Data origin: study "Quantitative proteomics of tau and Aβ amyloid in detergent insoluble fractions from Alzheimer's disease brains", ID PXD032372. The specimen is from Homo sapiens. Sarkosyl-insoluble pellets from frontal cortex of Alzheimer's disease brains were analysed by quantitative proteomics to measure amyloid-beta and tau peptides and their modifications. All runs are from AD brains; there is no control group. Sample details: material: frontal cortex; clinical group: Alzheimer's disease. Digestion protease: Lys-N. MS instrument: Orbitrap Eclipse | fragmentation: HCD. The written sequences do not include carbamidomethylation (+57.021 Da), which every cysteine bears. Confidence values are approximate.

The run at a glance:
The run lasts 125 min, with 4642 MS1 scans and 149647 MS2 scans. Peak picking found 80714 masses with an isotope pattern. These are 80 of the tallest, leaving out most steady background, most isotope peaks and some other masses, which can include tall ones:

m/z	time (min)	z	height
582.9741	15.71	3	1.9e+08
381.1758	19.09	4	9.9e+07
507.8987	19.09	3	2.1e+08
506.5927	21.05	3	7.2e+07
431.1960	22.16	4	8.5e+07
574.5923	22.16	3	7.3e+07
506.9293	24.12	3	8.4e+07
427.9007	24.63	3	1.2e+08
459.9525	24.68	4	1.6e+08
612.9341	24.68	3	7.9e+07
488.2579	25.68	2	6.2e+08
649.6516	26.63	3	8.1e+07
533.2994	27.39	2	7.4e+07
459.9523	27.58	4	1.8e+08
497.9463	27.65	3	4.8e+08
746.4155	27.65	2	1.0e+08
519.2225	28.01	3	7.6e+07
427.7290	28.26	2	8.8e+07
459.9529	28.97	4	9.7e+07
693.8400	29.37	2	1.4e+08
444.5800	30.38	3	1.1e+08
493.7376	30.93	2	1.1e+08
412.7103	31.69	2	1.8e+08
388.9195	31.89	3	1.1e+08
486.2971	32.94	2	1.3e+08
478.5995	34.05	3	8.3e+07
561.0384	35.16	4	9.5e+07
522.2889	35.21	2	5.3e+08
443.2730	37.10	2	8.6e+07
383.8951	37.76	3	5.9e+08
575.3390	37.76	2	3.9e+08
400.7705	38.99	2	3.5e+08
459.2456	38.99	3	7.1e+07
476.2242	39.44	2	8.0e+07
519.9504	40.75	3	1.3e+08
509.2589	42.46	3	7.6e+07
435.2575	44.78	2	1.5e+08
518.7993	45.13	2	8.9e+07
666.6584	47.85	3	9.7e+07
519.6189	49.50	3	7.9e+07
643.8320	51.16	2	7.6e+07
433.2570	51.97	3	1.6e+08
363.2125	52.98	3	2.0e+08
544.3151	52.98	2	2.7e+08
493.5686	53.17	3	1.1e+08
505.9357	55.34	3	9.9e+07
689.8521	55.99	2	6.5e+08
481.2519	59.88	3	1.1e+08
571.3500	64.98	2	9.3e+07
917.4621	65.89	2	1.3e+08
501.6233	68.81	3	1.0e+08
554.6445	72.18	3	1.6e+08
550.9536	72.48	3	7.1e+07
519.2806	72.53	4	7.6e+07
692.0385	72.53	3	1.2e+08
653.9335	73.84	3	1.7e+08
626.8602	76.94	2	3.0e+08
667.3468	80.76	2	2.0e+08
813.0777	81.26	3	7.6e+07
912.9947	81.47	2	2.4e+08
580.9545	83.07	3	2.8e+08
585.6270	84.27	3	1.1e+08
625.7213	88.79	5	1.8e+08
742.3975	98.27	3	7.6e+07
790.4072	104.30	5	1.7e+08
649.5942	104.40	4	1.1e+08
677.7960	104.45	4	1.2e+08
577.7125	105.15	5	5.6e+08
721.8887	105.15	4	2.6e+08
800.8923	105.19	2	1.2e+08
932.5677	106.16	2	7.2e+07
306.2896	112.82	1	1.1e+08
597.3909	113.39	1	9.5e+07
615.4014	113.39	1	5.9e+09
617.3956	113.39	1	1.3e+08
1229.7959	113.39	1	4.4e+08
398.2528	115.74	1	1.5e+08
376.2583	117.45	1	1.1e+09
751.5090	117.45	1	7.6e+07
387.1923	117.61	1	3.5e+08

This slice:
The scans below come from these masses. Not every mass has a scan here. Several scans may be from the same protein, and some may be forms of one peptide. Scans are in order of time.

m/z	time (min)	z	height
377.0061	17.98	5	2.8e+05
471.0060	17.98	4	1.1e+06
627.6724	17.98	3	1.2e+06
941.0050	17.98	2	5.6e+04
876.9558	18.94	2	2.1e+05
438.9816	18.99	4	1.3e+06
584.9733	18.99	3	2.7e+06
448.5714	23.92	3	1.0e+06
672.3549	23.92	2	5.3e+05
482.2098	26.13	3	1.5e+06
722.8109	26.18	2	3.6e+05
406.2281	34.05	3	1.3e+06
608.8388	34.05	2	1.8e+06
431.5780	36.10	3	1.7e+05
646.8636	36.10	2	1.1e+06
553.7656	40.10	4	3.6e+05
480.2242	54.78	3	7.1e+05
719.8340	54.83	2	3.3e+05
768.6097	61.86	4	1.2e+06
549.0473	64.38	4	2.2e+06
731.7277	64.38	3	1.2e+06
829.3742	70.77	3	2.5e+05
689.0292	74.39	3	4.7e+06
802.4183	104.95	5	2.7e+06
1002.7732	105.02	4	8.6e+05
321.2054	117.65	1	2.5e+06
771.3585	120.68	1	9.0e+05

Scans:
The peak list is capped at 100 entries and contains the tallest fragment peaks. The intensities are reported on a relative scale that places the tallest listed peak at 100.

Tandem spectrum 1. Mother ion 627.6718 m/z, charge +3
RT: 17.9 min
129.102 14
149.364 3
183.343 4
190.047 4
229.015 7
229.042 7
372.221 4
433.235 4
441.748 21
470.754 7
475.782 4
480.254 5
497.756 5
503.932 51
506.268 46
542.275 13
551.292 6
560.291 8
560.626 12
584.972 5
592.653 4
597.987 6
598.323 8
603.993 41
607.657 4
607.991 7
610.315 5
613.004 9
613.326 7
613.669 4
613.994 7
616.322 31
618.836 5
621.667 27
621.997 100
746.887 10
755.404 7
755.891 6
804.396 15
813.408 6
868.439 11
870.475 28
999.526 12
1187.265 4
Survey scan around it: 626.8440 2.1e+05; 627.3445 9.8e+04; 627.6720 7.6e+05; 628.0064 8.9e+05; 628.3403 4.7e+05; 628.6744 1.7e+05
Peak labels: 129.102 = b2 2+, 372.221 = b3, 433.235 = y7-NH3 2+, 441.748 = y7 2+, 497.756 = y8-NH3 2+, 503.932 = y12 3+, 506.268 = y8 2+, 542.275 = y13 3+, 584.972 = y14 3+, 610.315 = b10-H2O 2+, 621.667 = parent-H2O 3+, 621.997 = parent-NH3 3+, 746.887 = y12-NH3 2+, 755.404 = y12 2+, 804.396 = y13-NH3 2+, 868.439 = y14-NH3 2+, 870.475 = b7, 999.526 = b8
Candidate peptides:
#1 KKDLRNDEHTRRELA (90%)
Source protein: Transforming protein RhoA (RHOA, P61586)

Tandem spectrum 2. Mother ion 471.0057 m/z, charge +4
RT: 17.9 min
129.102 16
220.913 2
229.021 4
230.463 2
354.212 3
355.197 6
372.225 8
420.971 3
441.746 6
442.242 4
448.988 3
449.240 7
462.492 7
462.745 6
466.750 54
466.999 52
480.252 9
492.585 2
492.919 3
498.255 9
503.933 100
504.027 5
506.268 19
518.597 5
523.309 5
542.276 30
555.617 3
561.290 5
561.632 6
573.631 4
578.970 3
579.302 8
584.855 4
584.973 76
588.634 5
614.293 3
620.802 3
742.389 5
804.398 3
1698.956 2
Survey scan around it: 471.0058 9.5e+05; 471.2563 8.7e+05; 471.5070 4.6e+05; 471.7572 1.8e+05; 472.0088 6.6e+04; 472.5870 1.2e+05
Same neutral mass as scan 1, at another charge and at about the same time. Recurring here: scan 1's b2 2+, b3, y7 2+, y8 2+, y12 3+, y13 3+ and y14 3+.
Peak labels: 129.102 = b2 2+, 354.212 = b3-H2O, 355.197 = b3-NH3, 372.225 = b3, 441.746 = y7 2+, 466.750 = parent-NH3 4+, 466.999 = parent-NH3 4+ isotope, 503.933 = y12 3+, 506.268 = y8 2+, 542.276 = y13 3+, 584.973 = y14 3+, 620.802 = y10 2+, 804.398 = y13-NH3 2+
Candidate peptides:
#1 KKDLRNDEHTRRELA (90%)
Source protein: Transforming protein RhoA (RHOA, P61586)

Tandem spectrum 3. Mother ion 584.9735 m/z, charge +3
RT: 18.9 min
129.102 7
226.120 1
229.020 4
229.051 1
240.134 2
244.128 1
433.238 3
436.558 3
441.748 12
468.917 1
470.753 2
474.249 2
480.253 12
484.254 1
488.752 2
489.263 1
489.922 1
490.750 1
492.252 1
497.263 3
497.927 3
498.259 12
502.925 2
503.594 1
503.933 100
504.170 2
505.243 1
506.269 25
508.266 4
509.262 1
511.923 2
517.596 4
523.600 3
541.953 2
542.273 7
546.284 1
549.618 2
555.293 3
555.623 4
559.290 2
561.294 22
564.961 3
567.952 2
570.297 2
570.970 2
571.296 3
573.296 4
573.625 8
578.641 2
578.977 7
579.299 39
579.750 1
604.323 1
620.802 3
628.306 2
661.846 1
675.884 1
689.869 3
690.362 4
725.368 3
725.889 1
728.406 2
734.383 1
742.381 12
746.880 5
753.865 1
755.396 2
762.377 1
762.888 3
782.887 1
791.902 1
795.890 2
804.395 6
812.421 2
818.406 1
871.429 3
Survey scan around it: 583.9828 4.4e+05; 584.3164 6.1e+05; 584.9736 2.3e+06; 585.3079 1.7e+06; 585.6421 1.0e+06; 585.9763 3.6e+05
Against scan 1, this peptide measures about 128.09 Da lighter. Shared peaks include that scan's y7 2+, y8 2+, y12 2+, y12 3+ and y13 3+. Moved by the same mass: that scan's b3 to 244.128 (b2 here), b7 to 742.381 (b6 here), b8 to 871.429 (b7 here).
Peak labels: 226.120 = b2-H2O, 244.128 = b2, 433.238 = y7-NH3 2+, 441.748 = y7 2+, 497.263 = y8-H2O 2+, 503.933 = y12 3+, 506.269 = y8 2+, 542.273 = y13 3+, 579.299 = parent-NH3 3+, 620.802 = y10 2+, 728.406 = y6-NH3, 742.381 = b6, 746.880 = y12-NH3 2+, 755.396 = y12 2+, 804.395 = y13-NH3 2+, 871.429 = b7
Candidate peptides:
#1 KDLRNDEHTRRELA (90%)
Source protein: Transforming protein RhoA (RHOA, P61586)

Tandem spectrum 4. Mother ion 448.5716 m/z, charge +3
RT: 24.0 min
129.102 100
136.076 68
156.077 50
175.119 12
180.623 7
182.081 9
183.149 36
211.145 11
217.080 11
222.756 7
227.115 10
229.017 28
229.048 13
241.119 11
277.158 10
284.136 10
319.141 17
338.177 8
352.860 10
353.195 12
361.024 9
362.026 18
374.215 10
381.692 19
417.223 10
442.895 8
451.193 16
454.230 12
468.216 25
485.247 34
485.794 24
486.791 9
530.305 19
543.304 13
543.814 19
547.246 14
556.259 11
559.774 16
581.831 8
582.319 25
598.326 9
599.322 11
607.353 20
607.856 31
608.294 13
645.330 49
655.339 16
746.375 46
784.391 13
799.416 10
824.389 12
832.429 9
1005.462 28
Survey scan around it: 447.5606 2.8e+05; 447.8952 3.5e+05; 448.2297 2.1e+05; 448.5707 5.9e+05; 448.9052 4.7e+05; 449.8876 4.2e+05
Peak labels: 136.076 = imm(Y), 182.081 = y1, 319.141 = y2, 338.177 = y5 2+, 381.692 = y6 2+, 442.895 = parent-NH3 3+, 454.230 = int(PIGAD), 547.246 = y4, 559.774 = y10 2+, 582.319 = b6, 608.294 = y11 2+, 1005.462 = y9
Candidate peptides:
#1 KPIGADSKEVHY (99%)
Source protein: Isoform 1 of Four and a half LIM domains protein 1 (FHL1, Q13642-1) (or a close relative)

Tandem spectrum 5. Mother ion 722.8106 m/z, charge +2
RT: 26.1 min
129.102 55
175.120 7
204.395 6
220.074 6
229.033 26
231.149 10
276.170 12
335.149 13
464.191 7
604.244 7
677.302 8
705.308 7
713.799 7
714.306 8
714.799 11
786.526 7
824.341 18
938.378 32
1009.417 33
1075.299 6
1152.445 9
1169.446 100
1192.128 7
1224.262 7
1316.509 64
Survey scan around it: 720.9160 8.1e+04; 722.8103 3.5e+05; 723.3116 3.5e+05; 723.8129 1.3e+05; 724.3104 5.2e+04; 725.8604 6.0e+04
Peak labels: 175.120 = y1, 276.170 = b2, 335.149 = y2, 464.191 = y3, 705.308 = b6-NH3, 713.799 = parent-H2O 2+, 714.306 = parent-H2O 2+ isotope, 824.341 = y6, 938.378 = y7, 1009.417 = y8, 1169.446 = y9, 1316.509 = y10
Candidate peptides:
#1 KFCANTCVECR (99%)
Source protein: Isoform 1 of Four and a half LIM domains protein 1 (FHL1, Q13642-1) (or a close relative)

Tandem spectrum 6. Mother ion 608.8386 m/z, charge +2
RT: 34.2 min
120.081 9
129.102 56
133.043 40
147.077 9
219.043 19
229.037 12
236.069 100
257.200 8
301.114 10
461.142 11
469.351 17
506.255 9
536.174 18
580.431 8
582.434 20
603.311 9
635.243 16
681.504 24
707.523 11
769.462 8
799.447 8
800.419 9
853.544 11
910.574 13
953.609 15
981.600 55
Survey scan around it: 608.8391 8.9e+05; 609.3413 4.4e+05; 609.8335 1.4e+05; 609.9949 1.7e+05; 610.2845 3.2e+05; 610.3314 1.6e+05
Peak labels: 133.043 = imm(C(cam)), 236.069 = y2, 257.200 = b2, 301.114 = int(GDGA), 461.142 = y5-H2O, 469.351 = b4, 536.174 = y6, 582.434 = b5, 635.243 = y7, 681.504 = b6, 853.544 = b8, 910.574 = b9, 953.609 = a10, 981.600 = b10
Candidate peptides:
#1 KKLVIVGDGACG (99%)
Source protein: Transforming protein RhoA (RHOA, P61586) (or a close relative)

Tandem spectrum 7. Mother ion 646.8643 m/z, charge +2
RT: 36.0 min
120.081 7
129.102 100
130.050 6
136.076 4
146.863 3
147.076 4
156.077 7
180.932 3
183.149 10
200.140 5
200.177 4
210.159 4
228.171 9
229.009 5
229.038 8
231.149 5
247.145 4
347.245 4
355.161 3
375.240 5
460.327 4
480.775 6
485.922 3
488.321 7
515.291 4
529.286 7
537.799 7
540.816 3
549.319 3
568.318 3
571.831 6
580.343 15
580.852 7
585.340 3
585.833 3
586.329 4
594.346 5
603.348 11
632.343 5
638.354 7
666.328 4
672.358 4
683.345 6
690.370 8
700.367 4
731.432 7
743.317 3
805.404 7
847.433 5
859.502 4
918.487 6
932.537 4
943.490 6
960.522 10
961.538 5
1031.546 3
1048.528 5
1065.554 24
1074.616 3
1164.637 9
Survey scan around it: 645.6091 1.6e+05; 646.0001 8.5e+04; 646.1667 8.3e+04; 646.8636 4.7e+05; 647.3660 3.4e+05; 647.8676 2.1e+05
Peak labels: 120.081 = imm(F), 200.177 = a2, 210.159 = b2-H2O, 228.171 = b2, 347.245 = a3, 375.240 = b3, 460.327 = a4, 480.775 = b8 2+, 488.321 = b4, 529.286 = b9-NH3 2+, 537.799 = b9 2+, 585.340 = b5-H2O, 585.833 = b10-NH3 2+, 586.329 = b5-NH3, 594.346 = b10 2+, 603.348 = b5, 638.354 = parent-NH3 2+, 672.358 = y6-H2O, 690.370 = y6, 731.432 = b6, 805.404 = y7, 859.502 = b7, 918.487 = y8, 1048.528 = y9-NH3, 1065.554 = y9, 1164.637 = y10
Candidate peptides:
#1 KVFIDKQTNLS (99%)
Source protein: CUGBP Elav-like family member 2 (CELF2, O95319) (or a close relative)

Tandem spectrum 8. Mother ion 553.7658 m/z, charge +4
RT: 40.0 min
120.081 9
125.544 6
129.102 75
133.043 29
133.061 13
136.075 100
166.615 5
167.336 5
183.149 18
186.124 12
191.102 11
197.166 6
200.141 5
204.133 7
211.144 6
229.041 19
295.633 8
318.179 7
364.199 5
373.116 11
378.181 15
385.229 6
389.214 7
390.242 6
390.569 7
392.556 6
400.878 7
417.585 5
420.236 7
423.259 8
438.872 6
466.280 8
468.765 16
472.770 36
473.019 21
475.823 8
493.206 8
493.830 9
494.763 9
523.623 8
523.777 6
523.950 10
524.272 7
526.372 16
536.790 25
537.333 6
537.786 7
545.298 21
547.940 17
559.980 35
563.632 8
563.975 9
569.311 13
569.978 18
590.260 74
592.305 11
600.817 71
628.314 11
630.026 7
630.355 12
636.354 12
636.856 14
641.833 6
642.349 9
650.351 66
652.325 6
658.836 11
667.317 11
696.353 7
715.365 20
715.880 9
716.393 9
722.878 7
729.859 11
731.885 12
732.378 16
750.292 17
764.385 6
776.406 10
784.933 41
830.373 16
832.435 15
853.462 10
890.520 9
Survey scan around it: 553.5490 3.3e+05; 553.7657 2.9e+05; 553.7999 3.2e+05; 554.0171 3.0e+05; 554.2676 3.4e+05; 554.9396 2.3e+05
Peak labels: 120.081 = imm(F), 129.102 = y1-H2O, 133.043 = imm(C(cam)), 136.075 = imm(Y), 200.141 = y2-H2O, 295.633 = y5 2+, 373.116 = int(CPD), 378.181 = y3, 400.878 = b9 3+, 493.206 = y4, 536.790 = b8 2+, 590.260 = y5, 592.305 = b9-NH3 2+, 600.817 = b9 2+, 641.833 = b10-NH3 2+, 650.351 = b10 2+, 722.878 = b11-H2O 2+, 731.885 = b11 2+, 750.292 = y6
Candidate peptides:
#1 KRFVFHQEQVYCPDCAK (90%)
Source protein: Isoform 1 of Four and a half LIM domains protein 1 (FHL1, Q13642-1) (or a close relative)
Looks chimeric with: KLTSDSTVYDYAGKN [z=3] - 133.061 = y1, 318.179 = y3, 389.214 = y4, 830.373 = y7, 832.435 = b8

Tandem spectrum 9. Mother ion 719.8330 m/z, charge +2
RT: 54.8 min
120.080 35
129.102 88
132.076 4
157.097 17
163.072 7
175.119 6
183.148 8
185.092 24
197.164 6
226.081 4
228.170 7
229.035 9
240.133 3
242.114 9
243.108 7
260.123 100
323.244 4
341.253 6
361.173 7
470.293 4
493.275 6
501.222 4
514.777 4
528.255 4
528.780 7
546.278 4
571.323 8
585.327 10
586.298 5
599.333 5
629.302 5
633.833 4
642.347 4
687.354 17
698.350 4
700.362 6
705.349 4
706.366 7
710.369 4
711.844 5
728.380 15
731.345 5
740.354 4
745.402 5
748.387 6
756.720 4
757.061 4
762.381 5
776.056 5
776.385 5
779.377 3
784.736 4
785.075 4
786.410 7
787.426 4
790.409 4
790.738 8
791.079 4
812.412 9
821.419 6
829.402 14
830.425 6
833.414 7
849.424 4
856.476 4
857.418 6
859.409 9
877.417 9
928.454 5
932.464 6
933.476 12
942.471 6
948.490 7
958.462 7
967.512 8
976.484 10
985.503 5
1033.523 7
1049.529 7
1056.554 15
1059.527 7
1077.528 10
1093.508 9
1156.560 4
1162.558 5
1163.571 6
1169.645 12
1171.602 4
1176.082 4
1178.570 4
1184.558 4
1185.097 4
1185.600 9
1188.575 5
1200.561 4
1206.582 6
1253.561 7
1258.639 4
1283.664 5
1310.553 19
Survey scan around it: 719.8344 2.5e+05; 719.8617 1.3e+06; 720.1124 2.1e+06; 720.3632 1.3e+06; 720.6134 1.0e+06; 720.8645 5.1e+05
Peak labels: 120.080 = imm(F), 175.119 = y1, 586.298 = y4, 687.354 = y5, 786.410 = y6, 933.476 = y7, 1093.508 = y8, 1253.561 = y9, 1310.553 = y10
Candidate peptides:
#1 KGCCFVTFYTR (90%)
Source protein: CUGBP Elav-like family member 2 (CELF2, O95319) (or a close relative)

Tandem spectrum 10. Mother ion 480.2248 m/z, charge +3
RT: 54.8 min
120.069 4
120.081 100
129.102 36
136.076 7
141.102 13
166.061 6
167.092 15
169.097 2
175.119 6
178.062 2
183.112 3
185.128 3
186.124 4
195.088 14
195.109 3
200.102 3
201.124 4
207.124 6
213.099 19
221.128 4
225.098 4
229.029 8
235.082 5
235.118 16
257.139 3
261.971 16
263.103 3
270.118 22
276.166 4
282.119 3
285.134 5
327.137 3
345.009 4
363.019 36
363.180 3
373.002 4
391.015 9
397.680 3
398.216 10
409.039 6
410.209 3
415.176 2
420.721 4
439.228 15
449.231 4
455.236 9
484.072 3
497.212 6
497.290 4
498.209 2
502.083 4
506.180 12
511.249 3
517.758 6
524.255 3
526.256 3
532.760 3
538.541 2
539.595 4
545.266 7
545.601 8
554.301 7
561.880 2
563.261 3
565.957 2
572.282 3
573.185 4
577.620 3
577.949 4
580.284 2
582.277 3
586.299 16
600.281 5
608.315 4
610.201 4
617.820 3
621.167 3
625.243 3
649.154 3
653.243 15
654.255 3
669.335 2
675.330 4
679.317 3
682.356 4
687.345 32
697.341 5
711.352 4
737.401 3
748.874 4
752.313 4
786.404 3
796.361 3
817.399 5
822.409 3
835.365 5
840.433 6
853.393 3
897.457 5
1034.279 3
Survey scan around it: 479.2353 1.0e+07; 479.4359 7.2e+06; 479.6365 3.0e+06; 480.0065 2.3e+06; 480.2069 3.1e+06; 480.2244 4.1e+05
The same neutral mass as scan 9, in a different charge state and at about the same time. Recurring here: scan 9's y1, y4, y5 and y6.
Peak labels: 120.081 = imm(F), 136.076 = imm(Y), 169.097 = b2-NH3, 175.119 = y1, 186.124 = b2, 276.166 = y2, 285.134 = y4-NH3 2+, 439.228 = y3, 506.180 = b4, 511.249 = int(VTFY), 586.299 = y4, 653.243 = b5, 669.335 = y5-H2O, 687.345 = y5, 752.313 = b6, 786.404 = y6, 835.365 = b7-H2O
Candidate peptides:
#1 KGCCFVTFYTR (99%)
Source protein: CUGBP Elav-like family member 2 (CELF2, O95319) (or a close relative)

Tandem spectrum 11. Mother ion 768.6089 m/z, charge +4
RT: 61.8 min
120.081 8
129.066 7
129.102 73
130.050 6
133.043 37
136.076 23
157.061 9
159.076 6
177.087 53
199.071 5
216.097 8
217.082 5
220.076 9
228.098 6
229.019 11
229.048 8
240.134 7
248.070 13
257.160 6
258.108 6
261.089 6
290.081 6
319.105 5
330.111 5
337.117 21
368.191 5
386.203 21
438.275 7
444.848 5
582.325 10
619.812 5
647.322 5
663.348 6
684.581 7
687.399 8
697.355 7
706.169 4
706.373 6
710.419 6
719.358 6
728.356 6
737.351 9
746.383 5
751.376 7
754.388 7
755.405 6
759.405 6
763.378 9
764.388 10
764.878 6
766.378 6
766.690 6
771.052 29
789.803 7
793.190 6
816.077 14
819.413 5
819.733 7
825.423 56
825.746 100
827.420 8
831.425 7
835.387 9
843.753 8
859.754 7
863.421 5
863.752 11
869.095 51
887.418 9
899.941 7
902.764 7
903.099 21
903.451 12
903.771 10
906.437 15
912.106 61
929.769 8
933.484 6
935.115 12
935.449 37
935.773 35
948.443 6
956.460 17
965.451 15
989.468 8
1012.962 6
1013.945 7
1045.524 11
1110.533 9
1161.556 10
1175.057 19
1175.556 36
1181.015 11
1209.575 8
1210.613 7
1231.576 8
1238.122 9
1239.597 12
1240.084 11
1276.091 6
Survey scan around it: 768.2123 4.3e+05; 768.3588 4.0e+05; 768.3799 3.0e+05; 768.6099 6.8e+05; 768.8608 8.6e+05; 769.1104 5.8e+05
Peak labels: 120.081 = b2-H2O 2+, 133.043 = imm(C(cam)), 136.076 = imm(Y), 159.076 = y2-H2O, 177.087 = y2, 240.134 = b2-NH3, 257.160 = b2, 319.105 = y3-H2O, 337.117 = y3, 368.191 = b3-H2O, 386.203 = b3, 582.325 = b5, 697.355 = b12 2+, 710.419 = b6, 771.052 = b21 3+, 825.423 = b22 3+, 869.095 = b23 3+, 912.106 = b24 3+, 965.451 = b25 3+, 1045.524 = b19-NH3 2+, 1181.015 = y21 2+
Candidate peptides:
#1 KQEPVKPEEGRDMANRIGAFGYMECSA via the M+1 peak (85%)
#2 something else (15%)
Source protein: Transforming protein RhoA (RHOA, P61586)

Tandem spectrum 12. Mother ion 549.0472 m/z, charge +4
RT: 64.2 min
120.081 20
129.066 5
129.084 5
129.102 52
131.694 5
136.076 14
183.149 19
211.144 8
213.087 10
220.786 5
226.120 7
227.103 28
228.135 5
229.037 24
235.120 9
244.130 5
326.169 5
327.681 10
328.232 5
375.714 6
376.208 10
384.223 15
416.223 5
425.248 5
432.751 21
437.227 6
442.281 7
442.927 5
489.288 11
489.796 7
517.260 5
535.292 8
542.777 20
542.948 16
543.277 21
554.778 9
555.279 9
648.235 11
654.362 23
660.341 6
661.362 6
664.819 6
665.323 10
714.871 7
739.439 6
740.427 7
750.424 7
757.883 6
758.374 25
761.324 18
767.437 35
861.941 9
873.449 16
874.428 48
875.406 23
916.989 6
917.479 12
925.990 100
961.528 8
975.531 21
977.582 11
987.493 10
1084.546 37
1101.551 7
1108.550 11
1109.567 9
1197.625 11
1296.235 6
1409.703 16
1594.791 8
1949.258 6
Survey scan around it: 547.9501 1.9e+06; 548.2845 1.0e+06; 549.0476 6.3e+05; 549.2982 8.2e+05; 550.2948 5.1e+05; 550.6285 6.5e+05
Peak labels: 129.102 = b2 2+, 183.149 = int(LP-CO), 211.144 = int(LP), 213.087 = int(PD), 226.120 = y2-H2O, 227.103 = y2-NH3, 228.135 = int(VQ), 244.130 = y2, 326.169 = y3-NH3, 327.681 = b6 2+, 328.232 = b3, 375.714 = b7-NH3 2+, 384.223 = b7 2+, 425.248 = b4-NH3, 432.751 = b8 2+, 442.281 = b4, 489.288 = b9 2+, 654.362 = b6, 739.439 = a7, 750.424 = b7-NH3, 767.437 = b7, 916.989 = b16-H2O 2+, 917.479 = b16-NH3 2+, 925.990 = b16 2+, 975.531 = b17 2+, 977.582 = b9, 1409.703 = y12-NH3
Candidate peptides:
#1 KKANPDLPILIRECSDVQP (99%)
Source protein: NADH dehydrogenase [ubiquinone] 1 alpha subcomplex subunit 2 (NDUFA2, O43678)

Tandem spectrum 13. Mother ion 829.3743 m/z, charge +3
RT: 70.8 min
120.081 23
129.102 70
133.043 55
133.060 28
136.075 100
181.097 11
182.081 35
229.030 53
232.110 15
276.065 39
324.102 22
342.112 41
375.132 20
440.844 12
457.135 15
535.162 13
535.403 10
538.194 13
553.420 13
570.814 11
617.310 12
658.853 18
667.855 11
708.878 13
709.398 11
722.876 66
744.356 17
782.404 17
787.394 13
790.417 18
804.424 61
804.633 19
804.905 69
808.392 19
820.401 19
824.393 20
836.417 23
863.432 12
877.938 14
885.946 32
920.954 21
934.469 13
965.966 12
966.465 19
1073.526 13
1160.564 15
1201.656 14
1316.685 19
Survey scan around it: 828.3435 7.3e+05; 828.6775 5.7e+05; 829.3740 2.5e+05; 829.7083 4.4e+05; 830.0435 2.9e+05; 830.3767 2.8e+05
Peak labels: 120.081 = imm(F), 133.043 = imm(C(cam)), 136.075 = imm(Y), 182.081 = y1, 324.102 = y2-H2O, 342.112 = y2, 375.132 = int(CVD), 457.135 = y3, 535.162 = int(CVDC), 538.194 = y4-H2O, 658.853 = b12 2+, 722.876 = b13 2+, 804.424 = b14 2+, 885.946 = b15 2+, 965.966 = b16 2+, 966.465 = b16 2+ isotope, 1201.656 = b11, 1316.685 = b12
Candidate peptides:
#1 KLAGQRFTAVEDQYYCVDCY (90%)
Source protein: Isoform 1 of Four and a half LIM domains protein 1 (FHL1, Q13642-1) (or a close relative)

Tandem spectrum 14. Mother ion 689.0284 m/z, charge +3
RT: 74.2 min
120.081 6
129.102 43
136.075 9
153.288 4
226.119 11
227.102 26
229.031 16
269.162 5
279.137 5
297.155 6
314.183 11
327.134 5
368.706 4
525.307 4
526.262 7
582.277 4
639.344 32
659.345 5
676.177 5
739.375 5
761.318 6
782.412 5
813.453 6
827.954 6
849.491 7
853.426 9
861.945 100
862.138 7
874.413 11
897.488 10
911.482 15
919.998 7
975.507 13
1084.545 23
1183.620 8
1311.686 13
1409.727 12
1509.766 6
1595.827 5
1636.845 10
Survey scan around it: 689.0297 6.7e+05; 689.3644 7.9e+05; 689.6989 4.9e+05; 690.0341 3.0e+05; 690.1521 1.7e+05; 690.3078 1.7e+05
Relative to scan 12, this peptide measures about 128.10 Da lighter. Shifted by that mass, divided by the ion's charge: that scan's b4 to 314.183 (b3 here), b6 to 526.262 (b5 here), b7 to 639.344 (b6 here), b8 2+ to 368.706 (b7 2+ here), b9 to 849.491 (b8 here).
Peak labels: 226.119 = y2-H2O, 227.102 = y2-NH3, 297.155 = b3-NH3, 314.183 = b3, 368.706 = b7 2+, 526.262 = b5, 639.344 = b6, 849.491 = b8, 853.426 = b15-NH3 2+, 861.945 = b15 2+, 911.482 = b16 2+, 975.507 = b17 2+, 1311.686 = y11-H2O, 1409.727 = y12-NH3, 1636.845 = y14-H2O
Candidate peptides:
#1 KANPDLPILIRECSDVQP (90%)
Source protein: NADH dehydrogenase [ubiquinone] 1 alpha subcomplex subunit 2 (NDUFA2, O43678)

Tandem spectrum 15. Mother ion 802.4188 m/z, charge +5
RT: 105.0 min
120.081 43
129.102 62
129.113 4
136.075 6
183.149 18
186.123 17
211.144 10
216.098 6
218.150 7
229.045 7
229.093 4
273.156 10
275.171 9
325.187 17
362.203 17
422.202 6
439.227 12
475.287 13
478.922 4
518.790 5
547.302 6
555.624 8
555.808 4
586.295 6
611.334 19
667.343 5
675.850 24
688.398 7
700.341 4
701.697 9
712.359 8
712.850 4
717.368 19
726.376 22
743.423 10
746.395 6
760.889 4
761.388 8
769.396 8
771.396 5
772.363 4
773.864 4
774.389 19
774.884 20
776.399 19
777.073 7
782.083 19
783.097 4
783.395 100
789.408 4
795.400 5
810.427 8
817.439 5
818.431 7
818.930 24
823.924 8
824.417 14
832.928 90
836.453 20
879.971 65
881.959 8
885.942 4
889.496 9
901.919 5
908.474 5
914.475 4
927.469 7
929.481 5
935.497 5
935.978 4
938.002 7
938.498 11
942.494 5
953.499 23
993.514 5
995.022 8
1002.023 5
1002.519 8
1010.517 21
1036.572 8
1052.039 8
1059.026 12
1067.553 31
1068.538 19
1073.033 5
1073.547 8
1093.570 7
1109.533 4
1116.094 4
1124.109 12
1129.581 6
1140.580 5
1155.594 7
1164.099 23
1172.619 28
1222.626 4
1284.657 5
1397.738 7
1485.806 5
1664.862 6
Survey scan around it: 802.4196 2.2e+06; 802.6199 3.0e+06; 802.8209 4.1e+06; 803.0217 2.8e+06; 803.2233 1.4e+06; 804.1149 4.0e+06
Peak labels: 120.081 = imm(F), 129.113 = imm(R), 136.075 = imm(Y), 183.149 = int(PL-CO), 186.123 = int(GK), 211.144 = int(PL), 216.098 = int(TN), 218.150 = y2, 229.093 = int(NN), 273.156 = int(SGK), 275.171 = y3, 325.187 = int(PLN), 362.203 = y4, 439.227 = int(PLNN), 475.287 = y5, 518.790 = b8 2+, 547.302 = b9 2+, 555.624 = b14 3+, 586.295 = int(PLNNF), 611.334 = b10 2+, 667.343 = b11-NH3 2+, 675.850 = b11 2+, 688.398 = y7, 701.697 = b18 3+, 717.368 = b12-H2O 2+, 726.376 = b12 2+, 743.423 = y14 2+, 774.389 = b13-H2O 2+, 774.884 = b13-NH3 2+, 782.083 = y22 3+, 783.395 = b13 2+, 817.439 = y8, 823.924 = b14-H2O 2+, 824.417 = b14-NH3 2+, 832.928 = b14 2+, 836.453 = y16 2+, 879.971 = y17 2+, 889.496 = b7, 929.481 = b16-NH3 2+, 938.002 = b16 2+, 938.498 = b16 2+ isotope, 953.499 = y18 2+, 995.022 = b17 2+, 1002.023 = y19-NH3 2+, 1002.519 = y19-NH3 2+ isotope, 1010.517 = y19 2+, 1036.572 = b8, 1052.039 = b18 2+, 1059.026 = y20-NH3 2+, 1067.553 = y20 2+, 1164.099 = y22-NH3 2+, 1172.619 = y22 2+, 1664.862 = b14
Candidate peptides:
#1 KLWARYAFGQETNVPLNNFSADQVTRALENVLSGKA (99%)
Source protein: NADH dehydrogenase [ubiquinone] 1 alpha subcomplex subunit 2 (NDUFA2, O43678)

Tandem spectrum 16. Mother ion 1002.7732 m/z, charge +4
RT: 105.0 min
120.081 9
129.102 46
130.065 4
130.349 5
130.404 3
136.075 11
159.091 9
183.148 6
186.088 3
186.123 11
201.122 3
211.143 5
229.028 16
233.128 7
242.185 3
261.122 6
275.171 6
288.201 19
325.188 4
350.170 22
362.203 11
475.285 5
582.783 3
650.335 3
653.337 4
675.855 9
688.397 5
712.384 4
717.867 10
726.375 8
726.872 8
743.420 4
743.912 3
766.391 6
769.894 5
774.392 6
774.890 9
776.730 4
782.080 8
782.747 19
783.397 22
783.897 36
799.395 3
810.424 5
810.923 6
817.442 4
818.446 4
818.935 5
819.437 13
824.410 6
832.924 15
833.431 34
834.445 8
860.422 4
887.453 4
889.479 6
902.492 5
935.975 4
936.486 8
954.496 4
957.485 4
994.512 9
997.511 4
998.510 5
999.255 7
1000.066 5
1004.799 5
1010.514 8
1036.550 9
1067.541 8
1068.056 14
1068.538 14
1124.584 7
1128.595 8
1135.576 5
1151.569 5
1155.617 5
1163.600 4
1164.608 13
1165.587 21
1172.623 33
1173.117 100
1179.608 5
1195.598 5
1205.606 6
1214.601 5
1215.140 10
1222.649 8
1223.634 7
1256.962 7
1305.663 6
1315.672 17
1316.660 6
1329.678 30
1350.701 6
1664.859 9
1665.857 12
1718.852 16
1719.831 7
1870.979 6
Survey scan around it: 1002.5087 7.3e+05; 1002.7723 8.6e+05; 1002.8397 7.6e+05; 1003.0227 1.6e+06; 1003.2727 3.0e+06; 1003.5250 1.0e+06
The same neutral mass as scan 15, in a different charge state and at about the same time. The peaks in common include that scan's y5, y7, y8, y14 2+, y19 2+, y20 2+, y22 2+ and y22 3+.
Peak labels: 120.081 = imm(F), 136.075 = imm(Y), 159.091 = imm(W), 201.122 = y2-NH3, 242.185 = b2, 275.171 = y3, 325.188 = int(PLN), 362.203 = y4, 475.285 = y5, 675.855 = b11 2+, 688.397 = y7, 717.867 = b12-NH3 2+, 726.375 = b12 2+, 726.872 = b12 2+ isotope, 743.420 = y14 2+, 774.392 = b13-H2O 2+, 774.890 = b13-NH3 2+, 782.080 = y22 3+, 783.397 = b13 2+, 783.897 = b13 2+ isotope, 817.442 = y8, 824.410 = b14-NH3 2+, 832.924 = b14 2+, 998.510 = parent-NH3 4+, 1010.514 = y19 2+, 1067.541 = y20 2+, 1163.600 = y22-H2O 2+, 1172.623 = y22 2+, 1195.598 = b21-H2O 2+, 1329.678 = y25 2+, 1350.701 = b11, 1664.859 = b14, 1665.857 = b14 isotope
Candidate peptides:
#1 KLWARYAFGQETNVPLNNFSADQVTRALENVLSGKA (90%)
Source protein: NADH dehydrogenase [ubiquinone] 1 alpha subcomplex subunit 2 (NDUFA2, O43678)

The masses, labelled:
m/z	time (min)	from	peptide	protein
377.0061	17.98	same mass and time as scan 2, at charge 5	KKDLRNDEHTRRELA	RHOA
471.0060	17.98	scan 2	KKDLRNDEHTRRELA	RHOA
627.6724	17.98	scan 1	KKDLRNDEHTRRELA	RHOA
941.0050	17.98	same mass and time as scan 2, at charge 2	KKDLRNDEHTRRELA	RHOA
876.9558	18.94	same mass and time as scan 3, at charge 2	KDLRNDEHTRRELA	RHOA
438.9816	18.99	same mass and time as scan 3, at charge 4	KDLRNDEHTRRELA	RHOA
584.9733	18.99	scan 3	KDLRNDEHTRRELA	RHOA
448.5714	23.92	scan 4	KPIGADSKEVHY	FHL1 (or a close relative)
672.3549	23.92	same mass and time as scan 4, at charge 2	KPIGADSKEVHY	FHL1 (or a close relative)
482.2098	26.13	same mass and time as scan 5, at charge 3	KFCANTCVECR	FHL1 (or a close relative)
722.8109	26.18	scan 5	KFCANTCVECR	FHL1 (or a close relative)
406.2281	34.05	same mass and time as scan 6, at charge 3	KKLVIVGDGACG	RHOA (or a close relative)
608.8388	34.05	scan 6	KKLVIVGDGACG	RHOA (or a close relative)
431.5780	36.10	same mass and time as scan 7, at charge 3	KVFIDKQTNLS	CELF2 (or a close relative)
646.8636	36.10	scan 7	KVFIDKQTNLS	CELF2 (or a close relative)
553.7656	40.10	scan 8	KRFVFHQEQVYCPDCAK	FHL1 (or a close relative)
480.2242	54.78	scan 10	KGCCFVTFYTR	CELF2 (or a close relative)
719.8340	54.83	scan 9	KGCCFVTFYTR	CELF2 (or a close relative)
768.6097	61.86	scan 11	KQEPVKPEEGRDMANRIGAFGYMECSA via the M+1 peak	RHOA
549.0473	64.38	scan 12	KKANPDLPILIRECSDVQP	NDUFA2
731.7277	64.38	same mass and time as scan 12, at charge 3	KKANPDLPILIRECSDVQP	NDUFA2
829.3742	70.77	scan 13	KLAGQRFTAVEDQYYCVDCY	FHL1 (or a close relative)
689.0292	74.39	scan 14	KANPDLPILIRECSDVQP	NDUFA2
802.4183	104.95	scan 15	KLWARYAFGQETNVPLNNFSADQVTRALENVLSGKA	NDUFA2
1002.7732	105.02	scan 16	KLWARYAFGQETNVPLNNFSADQVTRALENVLSGKA	NDUFA2
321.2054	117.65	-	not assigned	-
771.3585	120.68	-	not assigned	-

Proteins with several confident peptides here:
- Scans 1, 2, 3, 6 and 11: 4 peptides of Transforming protein RhoA (RHOA, P61586). These scans cover residues 6-17, 118-132 and 135-161 of its 193 residues. 1 of the peptides could also come from a close relative.
- Scans 4, 5, 8 and 13: 4 peptides of Isoform 1 of Four and a half LIM domains protein 1 (FHL1, Q13642-1). These scans cover residues 34-56, 194-213 and 262-278 of its 280 residues. Each could also come from a close relative.
- Scans 7, 9 and 10: 2 peptides of CUGBP Elav-like family member 2 (CELF2, O95319). These scans cover residues 83-93 and 453-463 of its 508 residues. Each could also come from a close relative.
- Scans 12, 14, 15 and 16: 3 peptides of NADH dehydrogenase [ubiquinone] 1 alpha subcomplex subunit 2 (NDUFA2, O43678). These scans cover residues 45-99 of its 99 residues.